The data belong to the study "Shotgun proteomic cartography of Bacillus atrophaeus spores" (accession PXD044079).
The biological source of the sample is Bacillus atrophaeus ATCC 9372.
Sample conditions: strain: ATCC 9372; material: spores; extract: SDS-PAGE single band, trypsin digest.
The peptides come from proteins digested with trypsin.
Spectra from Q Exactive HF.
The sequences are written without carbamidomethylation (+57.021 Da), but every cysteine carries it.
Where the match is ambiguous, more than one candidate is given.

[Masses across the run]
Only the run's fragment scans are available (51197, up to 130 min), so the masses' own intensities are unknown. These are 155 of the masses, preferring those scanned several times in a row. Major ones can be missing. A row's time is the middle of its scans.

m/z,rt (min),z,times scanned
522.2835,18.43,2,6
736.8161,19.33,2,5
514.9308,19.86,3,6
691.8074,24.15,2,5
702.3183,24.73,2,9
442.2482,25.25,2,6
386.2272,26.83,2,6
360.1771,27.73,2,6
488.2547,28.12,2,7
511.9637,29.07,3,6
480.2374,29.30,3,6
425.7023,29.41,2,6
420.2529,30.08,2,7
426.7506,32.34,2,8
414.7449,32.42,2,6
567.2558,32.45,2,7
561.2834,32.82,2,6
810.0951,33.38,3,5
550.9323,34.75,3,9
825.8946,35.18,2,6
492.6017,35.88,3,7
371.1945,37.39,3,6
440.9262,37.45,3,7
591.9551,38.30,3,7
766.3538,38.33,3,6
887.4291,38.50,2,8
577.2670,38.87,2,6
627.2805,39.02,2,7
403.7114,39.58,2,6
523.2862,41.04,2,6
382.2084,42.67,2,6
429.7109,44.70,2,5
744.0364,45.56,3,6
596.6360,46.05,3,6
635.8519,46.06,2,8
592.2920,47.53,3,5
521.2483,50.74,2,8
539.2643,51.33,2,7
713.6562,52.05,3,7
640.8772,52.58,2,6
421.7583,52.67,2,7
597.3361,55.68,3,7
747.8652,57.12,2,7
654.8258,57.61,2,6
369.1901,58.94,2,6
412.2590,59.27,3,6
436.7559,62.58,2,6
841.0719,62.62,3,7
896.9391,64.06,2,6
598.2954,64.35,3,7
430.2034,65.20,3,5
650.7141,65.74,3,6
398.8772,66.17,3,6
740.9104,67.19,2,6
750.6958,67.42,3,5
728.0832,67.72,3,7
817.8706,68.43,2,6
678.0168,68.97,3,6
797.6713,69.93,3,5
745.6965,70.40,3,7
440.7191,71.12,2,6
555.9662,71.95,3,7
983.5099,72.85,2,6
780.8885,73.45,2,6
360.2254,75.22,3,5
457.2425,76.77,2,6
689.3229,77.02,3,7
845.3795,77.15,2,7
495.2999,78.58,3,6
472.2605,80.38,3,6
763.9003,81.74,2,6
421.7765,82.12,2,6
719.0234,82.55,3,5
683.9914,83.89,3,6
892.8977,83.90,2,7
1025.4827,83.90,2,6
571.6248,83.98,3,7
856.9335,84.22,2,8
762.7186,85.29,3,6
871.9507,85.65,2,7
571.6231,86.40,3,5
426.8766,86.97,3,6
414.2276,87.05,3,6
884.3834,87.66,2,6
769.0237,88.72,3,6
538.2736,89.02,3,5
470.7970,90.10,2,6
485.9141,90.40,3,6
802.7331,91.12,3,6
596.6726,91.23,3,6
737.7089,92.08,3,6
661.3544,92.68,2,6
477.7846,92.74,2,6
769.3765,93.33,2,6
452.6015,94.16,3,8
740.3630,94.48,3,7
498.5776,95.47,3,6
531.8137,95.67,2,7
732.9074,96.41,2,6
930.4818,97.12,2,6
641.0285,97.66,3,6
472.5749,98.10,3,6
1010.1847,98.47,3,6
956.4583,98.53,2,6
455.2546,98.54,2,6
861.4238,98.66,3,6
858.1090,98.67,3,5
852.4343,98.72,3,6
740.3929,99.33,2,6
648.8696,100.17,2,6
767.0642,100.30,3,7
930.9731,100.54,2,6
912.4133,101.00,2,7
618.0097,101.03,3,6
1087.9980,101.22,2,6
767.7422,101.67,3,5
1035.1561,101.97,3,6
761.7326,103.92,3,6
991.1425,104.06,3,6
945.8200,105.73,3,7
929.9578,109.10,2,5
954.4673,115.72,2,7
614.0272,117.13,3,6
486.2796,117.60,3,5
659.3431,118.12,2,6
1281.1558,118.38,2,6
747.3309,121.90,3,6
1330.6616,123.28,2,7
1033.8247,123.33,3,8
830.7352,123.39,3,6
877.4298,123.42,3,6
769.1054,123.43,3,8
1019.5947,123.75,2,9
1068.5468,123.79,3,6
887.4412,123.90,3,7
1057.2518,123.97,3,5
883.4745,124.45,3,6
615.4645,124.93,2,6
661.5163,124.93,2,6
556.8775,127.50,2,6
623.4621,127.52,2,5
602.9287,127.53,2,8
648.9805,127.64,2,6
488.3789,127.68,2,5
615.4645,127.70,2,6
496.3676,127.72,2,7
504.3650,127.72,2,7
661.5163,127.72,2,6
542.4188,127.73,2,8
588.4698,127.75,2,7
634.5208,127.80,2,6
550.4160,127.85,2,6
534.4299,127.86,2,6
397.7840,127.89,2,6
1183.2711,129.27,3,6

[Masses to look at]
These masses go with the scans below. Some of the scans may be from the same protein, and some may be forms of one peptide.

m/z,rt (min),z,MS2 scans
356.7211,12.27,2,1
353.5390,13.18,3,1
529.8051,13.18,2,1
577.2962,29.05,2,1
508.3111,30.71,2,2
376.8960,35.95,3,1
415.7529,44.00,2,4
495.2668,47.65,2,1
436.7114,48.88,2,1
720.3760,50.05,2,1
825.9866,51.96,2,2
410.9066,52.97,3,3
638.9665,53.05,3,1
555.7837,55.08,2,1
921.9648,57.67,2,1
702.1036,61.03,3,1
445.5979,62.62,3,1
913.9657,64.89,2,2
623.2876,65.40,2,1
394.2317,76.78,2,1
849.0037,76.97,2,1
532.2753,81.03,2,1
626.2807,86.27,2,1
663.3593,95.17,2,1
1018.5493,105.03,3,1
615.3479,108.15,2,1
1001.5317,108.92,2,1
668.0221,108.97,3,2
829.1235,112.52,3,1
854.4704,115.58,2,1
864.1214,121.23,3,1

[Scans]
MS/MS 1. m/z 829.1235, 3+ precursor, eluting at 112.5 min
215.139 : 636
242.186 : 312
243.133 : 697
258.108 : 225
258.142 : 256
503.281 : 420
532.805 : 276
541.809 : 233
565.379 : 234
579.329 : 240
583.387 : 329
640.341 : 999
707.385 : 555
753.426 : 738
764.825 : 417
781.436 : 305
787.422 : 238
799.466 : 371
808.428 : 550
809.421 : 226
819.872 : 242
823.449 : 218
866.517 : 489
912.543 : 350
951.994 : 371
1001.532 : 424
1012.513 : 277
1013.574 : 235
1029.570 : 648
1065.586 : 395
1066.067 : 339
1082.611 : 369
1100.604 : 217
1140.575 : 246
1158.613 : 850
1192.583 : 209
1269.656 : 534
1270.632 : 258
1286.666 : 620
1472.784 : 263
Interpreted peaks: 215.139 -> a2, 242.186 -> internal LK, 243.133 -> b2, 258.108 -> internal QE, 258.142 -> y2-NH3, 503.281 -> y4, 541.809 -> b10-H2O++, 565.379 -> b5-H2O, 583.387 -> b5, 640.341 -> y5, 753.426 -> y6, 781.436 -> b7-H2O, 787.422 -> y13++, 799.466 -> b7, 823.449 -> precursor-NH3+++, 866.517 -> y7, 912.543 -> b8, 951.994 -> y16++, 1001.532 -> y17++, 1013.574 -> b9, 1029.570 -> y8, 1065.586 -> y18++, 1082.611 -> b10-H2O, 1100.604 -> b10, 1158.613 -> y9, 1269.656 -> y10-NH3, 1286.666 -> y10, 1472.784 -> y12
Suggested sequence: ELLKVTDITSVQEYLLHEVQK, 99%

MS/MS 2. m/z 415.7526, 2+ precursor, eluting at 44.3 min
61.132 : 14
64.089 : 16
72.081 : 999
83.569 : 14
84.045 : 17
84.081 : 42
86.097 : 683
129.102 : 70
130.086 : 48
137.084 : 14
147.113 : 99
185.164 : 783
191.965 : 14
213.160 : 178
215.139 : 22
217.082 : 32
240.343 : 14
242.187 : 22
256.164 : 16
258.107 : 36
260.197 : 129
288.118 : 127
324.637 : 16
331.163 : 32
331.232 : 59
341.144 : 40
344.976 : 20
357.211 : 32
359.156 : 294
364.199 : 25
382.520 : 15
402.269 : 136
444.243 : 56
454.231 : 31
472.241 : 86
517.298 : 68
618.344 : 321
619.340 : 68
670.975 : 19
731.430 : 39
Interpreted peaks: 72.081 -> immonium V, 84.081 -> immonium K-NH3, 86.097 -> immonium L/I, 129.102 -> y1-H2O, 130.086 -> y1-NH3, 147.113 -> y1, 185.164 -> a2, 213.160 -> b2, 215.139 -> internal LT, 217.082 -> internal TD, 242.187 -> y2-H2O, 256.164 -> internal AAI, 258.107 -> internal DAA, 260.197 -> y2, 288.118 -> internal TDA, 331.232 -> y3, 357.211 -> y7-H2O++, 359.156 -> internal TDAA, 402.269 -> y4, 517.298 -> y5, 618.344 -> y6, 731.430 -> y7
Suggested sequence: VLTDAAIK, 99%

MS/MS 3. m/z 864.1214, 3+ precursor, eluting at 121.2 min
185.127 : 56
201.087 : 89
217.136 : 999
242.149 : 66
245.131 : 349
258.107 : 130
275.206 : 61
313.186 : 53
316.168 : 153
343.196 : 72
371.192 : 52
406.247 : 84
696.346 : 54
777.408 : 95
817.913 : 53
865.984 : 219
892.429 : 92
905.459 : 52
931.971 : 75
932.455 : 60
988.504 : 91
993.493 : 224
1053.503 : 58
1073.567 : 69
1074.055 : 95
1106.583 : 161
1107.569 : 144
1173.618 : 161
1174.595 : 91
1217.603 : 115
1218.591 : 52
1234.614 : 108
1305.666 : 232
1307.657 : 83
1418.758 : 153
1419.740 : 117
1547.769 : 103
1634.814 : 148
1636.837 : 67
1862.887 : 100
Interpreted peaks: 185.127 -> internal IA, 201.087 -> internal AE, 217.136 -> a2, 242.149 -> internal QL, 245.131 -> b2, 258.107 -> internal AEG, 275.206 -> y2, 313.186 -> internal LAQ, 316.168 -> b3, 343.196 -> internal QLT, 371.192 -> internal IAEG, 406.247 -> y3, 777.408 -> y6, 817.913 -> y14++, 892.429 -> y7, 931.971 -> y16++, 988.504 -> y17++, 993.493 -> y8, 1073.567 -> y19++, 1106.583 -> y9, 1173.618 -> y21++, 1217.603 -> y10-NH3, 1234.614 -> y10, 1305.666 -> y11, 1418.758 -> y12, 1547.769 -> y13, 1634.814 -> y14
Suggested sequence: MIAEGILDLSELAQLTDEEIMKK, 90%

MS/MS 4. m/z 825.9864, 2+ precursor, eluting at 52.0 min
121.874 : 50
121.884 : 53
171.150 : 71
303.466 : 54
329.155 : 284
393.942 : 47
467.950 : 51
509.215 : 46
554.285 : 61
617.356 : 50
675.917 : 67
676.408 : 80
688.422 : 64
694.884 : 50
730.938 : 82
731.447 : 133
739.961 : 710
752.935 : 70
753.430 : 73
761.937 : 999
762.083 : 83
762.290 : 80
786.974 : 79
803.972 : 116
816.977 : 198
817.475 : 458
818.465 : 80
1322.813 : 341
Interpreted peaks: 329.155 -> b3, 617.356 -> b12++, 731.447 -> y14-NH3++, 739.961 -> y14++, 752.935 -> b15++, 816.977 -> precursor-H2O++, 817.475 -> precursor-NH3++, 1322.813 -> y13
Suggested sequence: GDRPATGRPVLLGITK, 90%

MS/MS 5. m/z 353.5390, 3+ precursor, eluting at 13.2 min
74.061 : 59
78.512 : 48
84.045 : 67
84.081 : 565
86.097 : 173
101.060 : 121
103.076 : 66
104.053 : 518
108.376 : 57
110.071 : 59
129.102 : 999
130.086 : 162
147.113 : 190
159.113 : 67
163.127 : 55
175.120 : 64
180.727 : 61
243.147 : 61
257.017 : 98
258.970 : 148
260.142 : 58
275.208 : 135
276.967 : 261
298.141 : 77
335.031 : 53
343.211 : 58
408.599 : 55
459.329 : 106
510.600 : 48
Interpreted peaks: 74.061 -> y1++, 84.045 -> immonium E-H2O, 84.081 -> immonium K-NH3, 86.097 -> immonium L/I, 104.053 -> immonium M, 129.102 -> y1-H2O, 130.086 -> y1-NH3, 147.113 -> y1, 260.142 -> b2, 275.208 -> y2, 298.141 -> internal PEA, 459.329 -> y4
Suggested sequence: MKNPEAIKK, 99%

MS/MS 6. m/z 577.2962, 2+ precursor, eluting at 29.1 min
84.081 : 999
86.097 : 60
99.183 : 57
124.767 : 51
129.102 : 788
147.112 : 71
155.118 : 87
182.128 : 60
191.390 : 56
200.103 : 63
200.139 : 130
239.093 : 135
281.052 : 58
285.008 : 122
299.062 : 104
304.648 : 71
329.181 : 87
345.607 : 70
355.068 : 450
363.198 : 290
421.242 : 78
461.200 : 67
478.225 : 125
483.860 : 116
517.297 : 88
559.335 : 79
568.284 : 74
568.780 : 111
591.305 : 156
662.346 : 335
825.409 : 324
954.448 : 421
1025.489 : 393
Interpreted peaks: 84.081 -> immonium K-NH3, 86.097 -> immonium L/I, 182.128 -> b2-H2O, 200.139 -> b2, 329.181 -> b3, 363.198 -> y3, 461.200 -> y4-NH3, 478.225 -> y4, 568.284 -> precursor-H2O++, 568.780 -> precursor-NH3++, 591.305 -> y5, 662.346 -> y6, 825.409 -> y7, 954.448 -> y8, 1025.489 -> y9
Suggested sequence: KAEYAIDTSR, 99%

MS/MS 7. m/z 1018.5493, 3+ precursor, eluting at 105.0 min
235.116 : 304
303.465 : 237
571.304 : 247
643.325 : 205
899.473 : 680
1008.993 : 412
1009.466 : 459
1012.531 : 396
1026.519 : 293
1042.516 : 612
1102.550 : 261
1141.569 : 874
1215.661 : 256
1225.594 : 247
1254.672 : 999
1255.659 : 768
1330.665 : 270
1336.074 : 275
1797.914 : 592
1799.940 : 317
Interpreted peaks: 571.304 -> b11++, 899.473 -> y16++, 1042.516 -> b10, 1102.550 -> y9, 1141.569 -> b11, 1215.661 -> y10, 1254.672 -> b12, 1330.665 -> y11, 1797.914 -> y16
Suggested sequence: VRVIDAGDTDVLPGSLLDIHQFTEANKK via the M+2 peak, 60%

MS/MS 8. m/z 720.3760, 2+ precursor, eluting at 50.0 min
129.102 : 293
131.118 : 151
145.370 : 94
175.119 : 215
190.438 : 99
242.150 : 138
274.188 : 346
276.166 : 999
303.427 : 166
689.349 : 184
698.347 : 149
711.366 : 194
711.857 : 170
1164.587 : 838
Interpreted peaks: 175.119 -> y1, 242.150 -> internal IQ, 276.166 -> y2, 711.366 -> precursor-H2O++, 711.857 -> precursor-NH3++, 1164.587 -> b11
Suggested sequence: [Gln->pyro-Glu]-QQEVVIQGAVETR, 60%

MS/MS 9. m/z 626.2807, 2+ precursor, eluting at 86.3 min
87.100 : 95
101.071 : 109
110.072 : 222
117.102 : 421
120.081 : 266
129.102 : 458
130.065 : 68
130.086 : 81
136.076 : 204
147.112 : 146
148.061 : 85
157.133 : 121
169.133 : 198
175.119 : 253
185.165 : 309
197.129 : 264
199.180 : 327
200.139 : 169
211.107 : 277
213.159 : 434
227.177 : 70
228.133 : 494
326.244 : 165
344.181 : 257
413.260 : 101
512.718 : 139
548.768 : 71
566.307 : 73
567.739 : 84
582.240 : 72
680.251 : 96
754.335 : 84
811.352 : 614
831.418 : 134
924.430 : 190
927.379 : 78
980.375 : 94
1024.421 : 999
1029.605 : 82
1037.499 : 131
Interpreted peaks: 101.071 -> immonium Q, 148.061 -> y1, 200.139 -> a2, 211.107 -> b2-NH3, 228.133 -> b2, 344.181 -> y3, 927.379 -> y8, 1024.421 -> y9
Suggested sequence: VQPTDDMVPVE with a sodium ion in place of a proton (+21.982 Da) (unlocalised), 40%

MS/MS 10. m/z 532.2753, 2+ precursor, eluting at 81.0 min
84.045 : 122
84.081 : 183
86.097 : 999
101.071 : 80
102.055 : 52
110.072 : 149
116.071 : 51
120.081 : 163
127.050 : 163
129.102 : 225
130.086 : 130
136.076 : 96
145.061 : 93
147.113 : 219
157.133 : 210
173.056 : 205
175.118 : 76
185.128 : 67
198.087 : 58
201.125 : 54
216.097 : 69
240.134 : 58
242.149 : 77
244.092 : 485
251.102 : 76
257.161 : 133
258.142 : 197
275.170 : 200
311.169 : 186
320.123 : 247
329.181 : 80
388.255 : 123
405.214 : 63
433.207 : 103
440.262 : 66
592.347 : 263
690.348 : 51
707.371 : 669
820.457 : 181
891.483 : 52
Interpreted peaks: 84.045 -> immonium Q-NH3, 84.081 -> immonium K-NH3, 86.097 -> immonium L/I, 101.071 -> immonium Q, 120.081 -> immonium F, 129.102 -> y1-H2O, 130.086 -> y1-NH3, 145.061 -> a2, 147.113 -> y1, 157.133 -> internal AL-CO, 173.056 -> b2, 185.128 -> internal AL, 216.097 -> a3, 242.149 -> internal IQ, 244.092 -> b3, 257.161 -> y2-H2O, 258.142 -> y2-NH3, 275.170 -> y2, 320.123 -> internal DGF, 388.255 -> y3, 433.207 -> internal LDGF, 592.347 -> y5, 690.348 -> y6-NH3, 707.371 -> y6, 820.457 -> y7, 891.483 -> y8
Suggested sequence: GDALDGFIQK, 99%

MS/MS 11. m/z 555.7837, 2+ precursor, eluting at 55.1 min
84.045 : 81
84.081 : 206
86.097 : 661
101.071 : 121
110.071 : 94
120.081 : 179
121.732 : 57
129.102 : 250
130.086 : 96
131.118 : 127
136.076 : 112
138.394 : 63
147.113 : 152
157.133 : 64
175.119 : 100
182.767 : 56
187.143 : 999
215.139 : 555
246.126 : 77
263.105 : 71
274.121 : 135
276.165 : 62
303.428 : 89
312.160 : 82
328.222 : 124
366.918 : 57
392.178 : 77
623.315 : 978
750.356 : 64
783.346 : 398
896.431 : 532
Interpreted peaks: 86.097 -> immonium L/I, 136.076 -> immonium Y, 175.119 -> y1, 187.143 -> a2, 215.139 -> b2, 246.126 -> internal IC-CO, 274.121 -> internal IC, 276.165 -> y2, 312.160 -> y5++, 328.222 -> b3, 392.178 -> y6++, 623.315 -> y5, 783.346 -> y6, 896.431 -> y7
Suggested sequence: TIICPYSTR, 99%

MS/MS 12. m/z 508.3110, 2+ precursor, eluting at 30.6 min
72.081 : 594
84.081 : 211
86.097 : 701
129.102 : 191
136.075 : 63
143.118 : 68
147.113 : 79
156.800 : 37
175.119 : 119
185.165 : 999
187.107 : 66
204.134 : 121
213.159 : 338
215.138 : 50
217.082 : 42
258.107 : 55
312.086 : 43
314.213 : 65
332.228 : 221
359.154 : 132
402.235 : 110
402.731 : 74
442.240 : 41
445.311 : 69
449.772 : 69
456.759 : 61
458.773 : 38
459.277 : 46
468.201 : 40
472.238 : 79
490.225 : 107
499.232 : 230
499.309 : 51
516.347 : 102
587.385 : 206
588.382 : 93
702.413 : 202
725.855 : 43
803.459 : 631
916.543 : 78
Compared with scan 2, the neutral mass is about 185.12 Da heavier. The peaks in common include that scan's b2 and y1. Moved by the same mass: that scan's y2 to 445.311 (y4 here), y3 to 516.347 (y5 here), y4 to 587.385 (y6 here), y5 to 702.413 (y7 here), y6 to 803.459 (y8 here).
Interpreted peaks: 72.081 -> immonium V, 84.081 -> immonium K-NH3, 86.097 -> immonium L/I, 129.102 -> y1-H2O, 147.113 -> y1, 185.165 -> a2, 187.107 -> y2-NH3, 204.134 -> y2, 213.159 -> b2, 215.138 -> internal LT, 217.082 -> internal TD, 258.107 -> internal DAA, 332.228 -> y3, 359.154 -> internal TDAA, 402.235 -> y8++, 445.311 -> y4, 449.772 -> y9-H2O++, 458.773 -> y9++, 499.309 -> precursor-H2O++, 516.347 -> y5, 587.385 -> y6, 702.413 -> y7, 803.459 -> y8, 916.543 -> y9
Suggested sequence: VLTDAAIKGK, 99%

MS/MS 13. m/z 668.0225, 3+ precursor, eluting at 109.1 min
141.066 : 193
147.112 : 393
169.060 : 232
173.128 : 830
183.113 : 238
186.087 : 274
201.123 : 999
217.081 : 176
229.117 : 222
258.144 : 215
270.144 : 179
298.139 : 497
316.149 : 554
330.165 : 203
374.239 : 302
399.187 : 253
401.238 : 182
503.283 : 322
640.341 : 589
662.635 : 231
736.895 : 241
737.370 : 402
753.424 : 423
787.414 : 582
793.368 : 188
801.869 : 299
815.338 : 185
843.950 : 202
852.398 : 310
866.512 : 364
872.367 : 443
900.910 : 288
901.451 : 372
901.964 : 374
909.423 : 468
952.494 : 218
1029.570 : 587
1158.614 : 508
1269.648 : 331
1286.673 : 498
Against scan 1, the neutral mass is about 483.30 Da lighter. Shared peaks include that scan's y4, y5, y6, y7, y8, y9, y10 and y13++.
Interpreted peaks: 147.112 -> y1, 173.128 -> a2, 183.113 -> b2-H2O, 201.123 -> b2, 217.081 -> internal TD, 229.117 -> internal DI, 258.144 -> y2-NH3, 298.139 -> b3-H2O, 316.149 -> b3, 330.165 -> internal TDI, 374.239 -> y3, 401.238 -> internal ITSV, 503.283 -> y4, 640.341 -> y5, 736.895 -> y12++, 753.424 -> y6, 787.414 -> y13++, 843.950 -> y14++, 866.512 -> y7, 1029.570 -> y8, 1158.614 -> y9, 1269.648 -> y10-NH3, 1286.673 -> y10
Suggested sequence: VTDITSVQEYLLHEVQK, 99%

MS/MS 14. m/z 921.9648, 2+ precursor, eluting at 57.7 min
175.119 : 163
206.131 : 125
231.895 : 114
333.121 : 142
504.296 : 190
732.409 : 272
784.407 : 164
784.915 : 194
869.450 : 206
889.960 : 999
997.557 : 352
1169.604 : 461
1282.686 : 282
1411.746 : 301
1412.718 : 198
Interpreted peaks: 175.119 -> y1, 333.121 -> b3, 504.296 -> y4, 732.409 -> y6, 784.407 -> y14++, 784.915 -> y14++ iso1, 869.450 -> y7, 889.960 -> precursor-CH4SO++, 997.557 -> y8, 1169.604 -> y10, 1282.686 -> y11, 1411.746 -> y12
Suggested sequence: M[Oxidation]QGVEIGDKHVEVMVR, 99%

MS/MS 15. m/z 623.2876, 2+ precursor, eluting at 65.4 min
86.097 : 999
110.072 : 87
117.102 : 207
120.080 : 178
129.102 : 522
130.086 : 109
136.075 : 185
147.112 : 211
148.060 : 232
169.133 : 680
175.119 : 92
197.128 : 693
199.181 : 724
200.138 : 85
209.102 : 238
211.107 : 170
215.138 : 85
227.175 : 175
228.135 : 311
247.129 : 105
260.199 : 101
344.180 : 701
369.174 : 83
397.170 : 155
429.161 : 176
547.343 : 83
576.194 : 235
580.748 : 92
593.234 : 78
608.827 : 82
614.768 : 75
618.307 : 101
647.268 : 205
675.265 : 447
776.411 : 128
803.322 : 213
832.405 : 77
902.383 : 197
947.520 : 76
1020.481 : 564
Interpreted peaks: 148.060 -> y1, 200.138 -> a2, 211.107 -> b2-NH3, 228.135 -> b2, 247.129 -> y2, 344.180 -> y3, 429.161 -> internal PTDD, 576.194 -> internal PTDDM[Oxidation], 614.768 -> precursor-NH3++, 675.265 -> internal PTDDM[Oxidation]V, 803.322 -> b7, 902.383 -> b8
Suggested sequence: VQPTDDM[Oxidation]VPVE, 99%

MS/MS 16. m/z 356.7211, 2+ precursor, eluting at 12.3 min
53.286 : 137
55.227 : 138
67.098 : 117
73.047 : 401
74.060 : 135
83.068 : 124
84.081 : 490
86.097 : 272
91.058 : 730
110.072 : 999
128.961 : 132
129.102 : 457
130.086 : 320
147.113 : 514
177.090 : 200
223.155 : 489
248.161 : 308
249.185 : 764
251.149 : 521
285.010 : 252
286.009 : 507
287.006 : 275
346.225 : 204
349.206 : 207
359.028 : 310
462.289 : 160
Interpreted peaks: no ion series assigned
Suggested sequence: none found

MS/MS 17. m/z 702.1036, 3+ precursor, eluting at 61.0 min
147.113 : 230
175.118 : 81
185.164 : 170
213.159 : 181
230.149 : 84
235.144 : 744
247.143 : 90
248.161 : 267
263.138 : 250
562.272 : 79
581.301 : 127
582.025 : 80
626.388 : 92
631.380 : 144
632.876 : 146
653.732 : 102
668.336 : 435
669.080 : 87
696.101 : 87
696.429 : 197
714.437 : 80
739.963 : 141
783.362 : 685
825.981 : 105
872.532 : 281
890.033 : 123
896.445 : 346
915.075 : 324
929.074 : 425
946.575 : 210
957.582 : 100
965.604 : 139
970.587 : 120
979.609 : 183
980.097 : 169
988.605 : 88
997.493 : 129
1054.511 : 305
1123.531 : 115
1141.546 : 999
Interpreted peaks: 147.113 -> y1, 185.164 -> a2, 213.159 -> b2, 230.149 -> y2-H2O, 248.161 -> y2, 626.388 -> b6, 632.876 -> b12++, 669.080 -> y19+++, 696.101 -> precursor-H2O+++, 696.429 -> precursor-NH3+++, 739.963 -> y14++, 825.981 -> y16++, 872.532 -> b17++, 890.033 -> y17++, 929.074 -> b18++, 946.575 -> y18++, 970.587 -> b19-H2O++
Suggested sequence: VLLKGDRPATGRPVLLGITK, 90%
Likely interfering peptide: VYSGTLDSGSYVR, 2+, precursor 702.34. Ions: 175.118 -> y1, 263.138 -> b2, 581.301 -> y5, 668.336 -> y6, 783.362 -> y7, 896.445 -> y8, 997.493 -> y9, 1054.511 -> y10, 1141.546 -> y11

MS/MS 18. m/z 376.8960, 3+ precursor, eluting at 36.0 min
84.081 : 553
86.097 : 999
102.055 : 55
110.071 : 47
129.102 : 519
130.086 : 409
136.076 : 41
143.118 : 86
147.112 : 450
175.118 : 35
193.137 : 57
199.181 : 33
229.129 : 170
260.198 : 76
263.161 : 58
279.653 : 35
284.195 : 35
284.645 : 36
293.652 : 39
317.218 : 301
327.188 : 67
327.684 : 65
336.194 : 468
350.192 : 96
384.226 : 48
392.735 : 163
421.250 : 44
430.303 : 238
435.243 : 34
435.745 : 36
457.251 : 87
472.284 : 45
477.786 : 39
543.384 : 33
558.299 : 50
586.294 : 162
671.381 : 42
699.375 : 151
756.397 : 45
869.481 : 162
Interpreted peaks: 84.081 -> immonium K-NH3, 86.097 -> immonium L/I, 102.055 -> immonium E, 129.102 -> y1-H2O, 130.086 -> y1-NH3, 147.112 -> y1, 229.129 -> b4++, 260.198 -> y2, 284.195 -> internal LLG, 284.645 -> b5-H2O++, 293.652 -> b5++, 317.218 -> y3, 350.192 -> b6++, 430.303 -> y4, 435.243 -> b8++, 435.745 -> b8++ iso1, 457.251 -> b4, 472.284 -> y8++, 543.384 -> y5, 558.299 -> a5, 586.294 -> b5, 671.381 -> a6, 699.375 -> b6, 869.481 -> b8
Suggested sequence: GKRDELLGLK, 99%

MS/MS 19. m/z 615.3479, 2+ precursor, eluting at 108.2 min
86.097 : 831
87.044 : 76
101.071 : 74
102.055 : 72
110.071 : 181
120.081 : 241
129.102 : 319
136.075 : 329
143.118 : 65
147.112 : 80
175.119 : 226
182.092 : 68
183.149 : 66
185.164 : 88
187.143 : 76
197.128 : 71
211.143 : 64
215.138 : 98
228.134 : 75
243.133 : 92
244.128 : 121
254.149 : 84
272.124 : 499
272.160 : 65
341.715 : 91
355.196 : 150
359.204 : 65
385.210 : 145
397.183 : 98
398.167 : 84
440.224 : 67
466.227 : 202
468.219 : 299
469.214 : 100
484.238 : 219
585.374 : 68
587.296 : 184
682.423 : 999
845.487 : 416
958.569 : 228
Interpreted peaks: 86.097 -> immonium L/I, 136.075 -> immonium Y, 175.119 -> y1, 183.149 -> internal PL-CO, 211.143 -> internal PL, 244.128 -> a3, 272.124 -> b3, 341.715 -> y6++, 359.204 -> y3, 385.210 -> b4, 585.374 -> y5, 682.423 -> y6, 845.487 -> y7, 958.569 -> y8
Suggested sequence: DGVLYPLISPR, 99%

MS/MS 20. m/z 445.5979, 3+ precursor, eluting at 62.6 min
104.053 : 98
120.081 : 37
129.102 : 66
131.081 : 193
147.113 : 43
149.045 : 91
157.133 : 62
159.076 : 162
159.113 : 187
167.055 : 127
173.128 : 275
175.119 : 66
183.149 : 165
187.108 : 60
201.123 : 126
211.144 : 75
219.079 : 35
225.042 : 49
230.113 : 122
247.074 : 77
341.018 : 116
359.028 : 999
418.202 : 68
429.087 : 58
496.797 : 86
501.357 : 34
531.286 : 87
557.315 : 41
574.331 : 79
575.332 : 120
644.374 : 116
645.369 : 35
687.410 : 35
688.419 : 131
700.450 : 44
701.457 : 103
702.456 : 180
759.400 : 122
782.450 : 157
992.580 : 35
Interpreted peaks: 129.102 -> y1-H2O, 131.081 -> a2, 147.113 -> y1, 159.076 -> b2, 201.123 -> y2-NH3, 230.113 -> b3, 496.797 -> y9++, 782.450 -> y7, 992.580 -> y9
Suggested sequence: SAALPITVNHLAK, 90%
Likely interfering peptide: MDLLNER, 2+, precursor 445.72. Ions: 175.119 -> y1, 247.074 -> b2, 418.202 -> y3, 531.286 -> y4, 644.374 -> y5, 759.400 -> y6

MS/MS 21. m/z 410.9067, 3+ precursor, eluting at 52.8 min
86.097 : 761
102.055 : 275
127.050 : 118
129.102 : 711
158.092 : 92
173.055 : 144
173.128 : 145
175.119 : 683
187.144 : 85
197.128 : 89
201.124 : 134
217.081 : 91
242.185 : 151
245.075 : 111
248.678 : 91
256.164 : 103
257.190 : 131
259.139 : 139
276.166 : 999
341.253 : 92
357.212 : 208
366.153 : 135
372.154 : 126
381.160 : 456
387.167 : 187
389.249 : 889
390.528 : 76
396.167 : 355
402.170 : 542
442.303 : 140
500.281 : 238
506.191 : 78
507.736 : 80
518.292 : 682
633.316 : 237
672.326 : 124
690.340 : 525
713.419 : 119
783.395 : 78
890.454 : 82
Interpreted peaks: 86.097 -> immonium L/I, 102.055 -> immonium E, 158.092 -> y1-NH3, 173.055 -> internal GD, 173.128 -> internal VT-CO, 175.119 -> y1, 201.124 -> internal VT, 217.081 -> internal DE-CO, 242.185 -> b2, 245.075 -> internal DE, 259.139 -> y2-NH3, 276.166 -> y2, 341.253 -> b3, 357.212 -> b7++, 389.249 -> y3, 442.303 -> b4, 500.281 -> y4-H2O, 518.292 -> y4, 633.316 -> y5, 672.326 -> y6-H2O, 690.340 -> y6, 713.419 -> b7, 890.454 -> y8
Suggested sequence: LKVTVGDEITR, 98%

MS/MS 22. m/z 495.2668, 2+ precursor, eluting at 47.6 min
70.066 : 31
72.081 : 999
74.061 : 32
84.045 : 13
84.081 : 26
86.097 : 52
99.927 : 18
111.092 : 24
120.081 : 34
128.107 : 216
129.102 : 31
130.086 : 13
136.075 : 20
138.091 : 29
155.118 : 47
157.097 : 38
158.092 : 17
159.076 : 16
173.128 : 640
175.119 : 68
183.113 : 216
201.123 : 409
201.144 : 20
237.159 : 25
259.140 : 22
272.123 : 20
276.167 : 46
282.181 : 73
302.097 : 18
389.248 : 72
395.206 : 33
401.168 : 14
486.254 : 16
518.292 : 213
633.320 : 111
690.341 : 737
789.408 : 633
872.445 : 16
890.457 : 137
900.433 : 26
Against scan 21, the neutral mass is about 241.18 Da lighter. Shared peaks include scan 21's y1, y2, y3, y4, y5, y6 and y8. Shifted by that mass: that scan's b4 to 201.123 (b2 here).
Interpreted peaks: 72.081 -> immonium V, 74.061 -> immonium T, 84.045 -> immonium E-H2O, 86.097 -> immonium L/I, 129.102 -> internal VG-CO, 157.097 -> internal VG, 158.092 -> y1-NH3, 173.128 -> a2, 175.119 -> y1, 183.113 -> b2-H2O, 201.123 -> b2, 259.140 -> y2-NH3, 272.123 -> internal VGD, 276.167 -> y2, 282.181 -> b3-H2O, 302.097 -> internal GDE, 389.248 -> y3, 395.206 -> y7++, 401.168 -> internal VGDE, 518.292 -> y4, 633.320 -> y5, 690.341 -> y6, 789.408 -> y7, 872.445 -> y8-H2O, 890.457 -> y8
Suggested sequence: VTVGDEITR, 99%

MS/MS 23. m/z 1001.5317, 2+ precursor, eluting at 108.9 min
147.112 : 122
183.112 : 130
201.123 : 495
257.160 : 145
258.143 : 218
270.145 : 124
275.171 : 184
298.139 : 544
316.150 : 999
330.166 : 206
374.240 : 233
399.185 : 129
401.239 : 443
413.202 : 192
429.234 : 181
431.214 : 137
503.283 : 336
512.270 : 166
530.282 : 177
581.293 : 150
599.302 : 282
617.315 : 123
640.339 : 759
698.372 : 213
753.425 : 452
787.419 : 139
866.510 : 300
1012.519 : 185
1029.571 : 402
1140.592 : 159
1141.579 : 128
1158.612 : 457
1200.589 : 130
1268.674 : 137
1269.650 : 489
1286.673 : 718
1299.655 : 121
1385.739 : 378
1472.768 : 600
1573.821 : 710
Same neutral mass as scan 13, at another charge and at about the same time. Shared peaks include scan 13's y4, y5, y6, y7, y8, y9, y10 and y13++.
Interpreted peaks: 147.112 -> y1, 183.112 -> b2-H2O, 201.123 -> b2, 257.160 -> y2-H2O, 258.143 -> y2-NH3, 275.171 -> y2, 298.139 -> b3-H2O, 316.150 -> b3, 330.166 -> internal TDI, 374.240 -> y3, 401.239 -> a4, 429.234 -> b4, 431.214 -> internal TDIT, 503.283 -> y4, 512.270 -> b5-H2O, 530.282 -> b5, 599.302 -> b6-H2O, 617.315 -> b6, 640.339 -> y5, 698.372 -> b7-H2O, 753.425 -> y6, 787.419 -> y13++, 866.510 -> y7, 1029.571 -> y8, 1141.579 -> y9-NH3, 1158.612 -> y9, 1269.650 -> y10-NH3, 1286.673 -> y10, 1385.739 -> y11, 1472.768 -> y12, 1573.821 -> y13
Suggested sequence: VTDITSVQEYLLHEVQK, 99%

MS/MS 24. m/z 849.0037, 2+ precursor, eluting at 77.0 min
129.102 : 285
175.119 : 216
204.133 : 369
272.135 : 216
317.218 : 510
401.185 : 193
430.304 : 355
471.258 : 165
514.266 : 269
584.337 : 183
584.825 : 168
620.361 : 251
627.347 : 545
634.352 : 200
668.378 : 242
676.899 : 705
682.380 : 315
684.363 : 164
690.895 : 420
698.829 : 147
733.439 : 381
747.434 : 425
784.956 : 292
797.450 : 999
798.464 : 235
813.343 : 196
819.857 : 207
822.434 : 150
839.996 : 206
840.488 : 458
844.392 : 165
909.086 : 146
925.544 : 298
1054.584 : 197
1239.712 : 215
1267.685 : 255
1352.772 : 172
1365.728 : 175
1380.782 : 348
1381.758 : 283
Interpreted peaks: 129.102 -> y1-H2O, 204.133 -> y2, 272.135 -> b2, 317.218 -> y3, 401.185 -> b3, 430.304 -> y4, 471.258 -> internal KENV, 514.266 -> b4, 584.825 -> b10++, 627.347 -> b5, 634.352 -> b11++, 682.380 -> b12-NH3++, 684.363 -> b6, 690.895 -> b12++, 747.434 -> b13++, 797.450 -> b7, 839.996 -> precursor-H2O++, 840.488 -> precursor-NH3++, 925.544 -> b8, 1054.584 -> b9, 1267.685 -> b11, 1380.782 -> b12
Suggested sequence: RDELLGLKENVIIGK, 99%

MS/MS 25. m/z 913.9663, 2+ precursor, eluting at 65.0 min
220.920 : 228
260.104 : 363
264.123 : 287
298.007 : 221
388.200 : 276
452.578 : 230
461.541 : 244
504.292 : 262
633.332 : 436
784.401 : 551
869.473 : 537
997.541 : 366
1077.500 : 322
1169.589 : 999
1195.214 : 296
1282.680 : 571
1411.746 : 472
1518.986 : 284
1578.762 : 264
Relative to scan 14, this peptide measures about 16.00 Da lighter. Recurring here: scan 14's y4, y8, y10, y11, y12 and y14++.
Interpreted peaks: 260.104 -> b2, 388.200 -> y3-NH3, 504.292 -> y4, 633.332 -> y5, 784.401 -> y14++, 869.473 -> y7, 997.541 -> y8, 1077.500 -> b10-H2O, 1169.589 -> y10, 1282.680 -> y11, 1411.746 -> y12
Suggested sequence: MQGVEIGDKHVEVMVR, 99%

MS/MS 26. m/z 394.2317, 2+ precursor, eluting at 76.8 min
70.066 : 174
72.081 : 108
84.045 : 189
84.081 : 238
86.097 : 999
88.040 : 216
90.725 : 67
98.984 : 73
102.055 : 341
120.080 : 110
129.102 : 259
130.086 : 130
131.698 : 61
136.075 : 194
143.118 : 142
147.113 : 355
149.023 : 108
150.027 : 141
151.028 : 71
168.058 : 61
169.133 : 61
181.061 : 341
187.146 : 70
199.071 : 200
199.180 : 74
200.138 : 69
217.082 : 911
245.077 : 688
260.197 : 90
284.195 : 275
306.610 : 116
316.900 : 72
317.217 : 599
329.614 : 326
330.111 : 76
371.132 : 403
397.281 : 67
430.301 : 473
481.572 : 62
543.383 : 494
Relative to scan 18, the neutral mass is about 341.22 Da lighter. Recurring here: scan 18's y1, y2, y3, y4 and y5. Shifted by that mass: that scan's b5 to 245.077 (b2 here).
Interpreted peaks: 84.045 -> immonium E-H2O, 84.081 -> immonium K-NH3, 86.097 -> immonium L/I, 88.040 -> a1, 102.055 -> immonium E, 129.102 -> y1-H2O, 130.086 -> y1-NH3, 147.113 -> y1, 217.082 -> a2, 245.077 -> b2, 260.197 -> y2, 284.195 -> internal LLG, 317.217 -> y3, 397.281 -> internal LLGL, 430.301 -> y4, 543.383 -> y5
Suggested sequence: DELLGLK, 99%

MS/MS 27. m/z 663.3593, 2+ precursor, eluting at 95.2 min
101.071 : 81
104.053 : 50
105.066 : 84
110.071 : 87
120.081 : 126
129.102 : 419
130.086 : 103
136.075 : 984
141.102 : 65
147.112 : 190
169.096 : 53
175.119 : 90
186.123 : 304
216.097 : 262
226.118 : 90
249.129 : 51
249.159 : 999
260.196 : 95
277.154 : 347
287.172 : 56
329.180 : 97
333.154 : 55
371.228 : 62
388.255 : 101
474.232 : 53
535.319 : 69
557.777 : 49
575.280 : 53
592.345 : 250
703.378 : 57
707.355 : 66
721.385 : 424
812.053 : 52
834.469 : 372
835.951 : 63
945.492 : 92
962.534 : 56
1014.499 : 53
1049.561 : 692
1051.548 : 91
Interpreted peaks: 101.071 -> immonium Q, 120.081 -> immonium F, 129.102 -> y1-H2O, 130.086 -> y1-NH3, 136.075 -> immonium Y, 147.112 -> y1, 216.097 -> internal SQ, 249.159 -> a2, 260.196 -> y2, 277.154 -> b2, 329.180 -> internal LSQ, 333.154 -> internal GFQ, 371.228 -> y3-NH3, 388.255 -> y3, 474.232 -> b4-H2O, 535.319 -> y4, 592.345 -> y5, 703.378 -> y6-H2O, 721.385 -> y6, 834.469 -> y7, 962.534 -> y8, 1049.561 -> y9
Suggested sequence: YLSQIEGFQLK, 99%

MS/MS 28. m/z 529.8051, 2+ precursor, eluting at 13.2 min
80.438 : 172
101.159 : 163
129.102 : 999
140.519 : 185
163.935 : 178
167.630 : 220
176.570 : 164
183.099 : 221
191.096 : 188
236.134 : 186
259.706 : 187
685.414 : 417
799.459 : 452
Interpreted peaks: 129.102 -> y1-H2O, 685.414 -> y6, 799.459 -> y7
Suggested sequence: MKNPEAIKK, 90%

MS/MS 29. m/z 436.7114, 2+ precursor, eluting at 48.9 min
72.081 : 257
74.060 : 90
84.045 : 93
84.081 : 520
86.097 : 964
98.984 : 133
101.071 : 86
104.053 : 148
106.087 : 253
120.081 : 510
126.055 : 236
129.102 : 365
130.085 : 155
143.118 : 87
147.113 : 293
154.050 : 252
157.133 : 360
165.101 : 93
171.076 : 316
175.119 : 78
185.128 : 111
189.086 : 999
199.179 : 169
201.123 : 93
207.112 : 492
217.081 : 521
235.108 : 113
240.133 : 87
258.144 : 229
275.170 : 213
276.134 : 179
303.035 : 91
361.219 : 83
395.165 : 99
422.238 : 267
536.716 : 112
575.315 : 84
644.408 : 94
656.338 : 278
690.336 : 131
Interpreted peaks: 84.045 -> immonium E-H2O, 84.081 -> immonium K-NH3, 101.071 -> immonium Q, 120.081 -> immonium F, 129.102 -> y1-H2O, 130.085 -> y1-NH3, 147.113 -> y1, 189.086 -> a2, 217.081 -> b2, 258.144 -> y2-NH3, 275.170 -> y2, 422.238 -> y3, 656.338 -> y5
Suggested sequence: SESFFQK, 99%

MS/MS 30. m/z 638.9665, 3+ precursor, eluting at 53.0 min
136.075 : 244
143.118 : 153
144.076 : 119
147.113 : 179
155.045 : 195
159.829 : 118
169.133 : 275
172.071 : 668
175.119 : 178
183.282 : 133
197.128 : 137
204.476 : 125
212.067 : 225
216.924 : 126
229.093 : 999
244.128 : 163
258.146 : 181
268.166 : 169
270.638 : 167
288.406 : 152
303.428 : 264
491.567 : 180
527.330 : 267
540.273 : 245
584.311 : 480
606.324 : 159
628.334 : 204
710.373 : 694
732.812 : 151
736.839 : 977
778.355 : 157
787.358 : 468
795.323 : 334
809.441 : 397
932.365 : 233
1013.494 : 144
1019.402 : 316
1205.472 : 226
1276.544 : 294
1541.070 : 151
Interpreted peaks: 144.076 -> a2, 147.113 -> y1, 155.045 -> b2-NH3, 169.133 -> internal PV-CO, 172.071 -> b2, 197.128 -> internal PV, 212.067 -> b3-NH3, 229.093 -> b3, 258.146 -> y2-H2O, 268.166 -> internal PVA, 540.273 -> b6, 710.373 -> b8, 736.839 -> y14++, 778.355 -> y15-H2O++, 787.358 -> y15++, 795.323 -> y7, 932.365 -> y8, 1019.402 -> y9, 1276.544 -> y12
Suggested sequence: NGGITPVASVSHGMSDEEK, 99%

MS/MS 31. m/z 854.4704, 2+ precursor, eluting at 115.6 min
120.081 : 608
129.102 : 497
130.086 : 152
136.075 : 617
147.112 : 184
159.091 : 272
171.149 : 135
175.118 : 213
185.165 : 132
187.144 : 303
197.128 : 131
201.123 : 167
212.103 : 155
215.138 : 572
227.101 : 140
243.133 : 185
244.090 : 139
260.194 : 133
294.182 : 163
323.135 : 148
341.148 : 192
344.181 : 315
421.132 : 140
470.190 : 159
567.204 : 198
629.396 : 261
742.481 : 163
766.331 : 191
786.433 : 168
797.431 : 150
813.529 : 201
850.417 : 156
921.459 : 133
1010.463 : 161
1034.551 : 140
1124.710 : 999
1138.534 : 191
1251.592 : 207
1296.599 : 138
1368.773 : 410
Interpreted peaks: 129.102 -> y1-H2O, 130.086 -> y1-NH3, 147.112 -> y1, 212.103 -> b2, 260.194 -> y2, 323.135 -> b3-NH3, 470.190 -> internal PQDE, 567.204 -> b5-NH3, 629.396 -> y5, 742.481 -> y6, 1124.710 -> y10, 1368.773 -> y12
Suggested sequence: NPQDEPLTAILQQLK, 99%

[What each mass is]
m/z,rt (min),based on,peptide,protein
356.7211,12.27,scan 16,not assigned,-
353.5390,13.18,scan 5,MKNPEAIKK,ligD
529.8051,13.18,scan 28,MKNPEAIKK,ligD
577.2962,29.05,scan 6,KAEYAIDTSR,DNA-3-methyladenine glycosylase II (A0ABM5LU09)
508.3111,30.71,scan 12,VLTDAAIKGK,rpoC
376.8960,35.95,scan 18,GKRDELLGLK,rpoC
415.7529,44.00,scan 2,VLTDAAIK,rpoC
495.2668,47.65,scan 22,VTVGDEITR,rpoC
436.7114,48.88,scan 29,SESFFQK,ligD
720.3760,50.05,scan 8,[Gln->pyro-Glu]-QQEVVIQGAVETR (uncertain),"rpoC, if the peptide is right"
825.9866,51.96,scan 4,GDRPATGRPVLLGITK,rpoC
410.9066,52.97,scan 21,LKVTVGDEITR,rpoC
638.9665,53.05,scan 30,NGGITPVASVSHGMSDEEK,ligD
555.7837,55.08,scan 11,TIICPYSTR,ligD
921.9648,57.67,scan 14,M[Oxidation]QGVEIGDKHVEVMVR,rpoC
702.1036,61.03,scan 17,VLLKGDRPATGRPVLLGITK,rpoC
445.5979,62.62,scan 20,SAALPITVNHLAK,ligD
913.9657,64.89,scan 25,MQGVEIGDKHVEVMVR,rpoC
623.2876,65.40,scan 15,VQPTDDM[Oxidation]VPVE,rpoC
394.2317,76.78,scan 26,DELLGLK,rpoC
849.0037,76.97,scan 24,RDELLGLKENVIIGK,rpoC
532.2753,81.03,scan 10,GDALDGFIQK,dacB
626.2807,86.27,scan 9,"VQPTDDMVPVE plus a sodium ion in place of a proton (+21.982 Da), site not determined (only a guess)","rpoC, if the peptide is right"
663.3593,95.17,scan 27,YLSQIEGFQLK,Two-component response regulator (A0ABN3ZC98)
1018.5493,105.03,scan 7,VRVIDAGDTDVLPGSLLDIHQFTEANKK via the M+2 peak (uncertain),"rpoC, if the peptide is right"
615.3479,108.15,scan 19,DGVLYPLISPR,dacB
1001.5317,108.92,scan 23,VTDITSVQEYLLHEVQK,rpoC
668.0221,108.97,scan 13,VTDITSVQEYLLHEVQK,rpoC
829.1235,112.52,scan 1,ELLKVTDITSVQEYLLHEVQK,rpoC
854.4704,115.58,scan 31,NPQDEPLTAILQQLK,ligD
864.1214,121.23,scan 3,MIAEGILDLSELAQLTDEEIMKK,DNA-3-methyladenine glycosylase II (A0ABM5LU09)

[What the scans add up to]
- Scans 1, 2, 4, 12, 13, 14, 15, 17, 18, 21, 22, 23, 24, 25 and 26: 13 peptides of DNA-directed RNA polymerase subunit beta' (rpoC, A0ABM5M3F4). These scans cover residues 1010-1020, 1033-1053, 1057-1072, 1106-1125, 1145-1169 and 1189-1199 of its 1199 residues. Scans 7, 8 and 9 may belong here too.
- Scans 3 and 6: 2 peptides of DNA-3-methyladenine glycosylase II (BATR1942_01615, A0ABM5LU09). These scans cover residues 223-255 of its 330 residues.
- Scans 5, 11, 20, 28, 29, 30 and 31: 6 peptides of DNA ligase (ATP) (ligD, A0ABM5LVD2). These scans cover residues 95-103, 143-155, 230-248, 371-377, 535-543 and 590-604 of its 607 residues.
- Scans 10 and 19: 2 peptides of Diadenylate cyclase (dacB, A0ABM5LXJ3). These scans cover residues 100-109 and 195-205 of its 205 residues.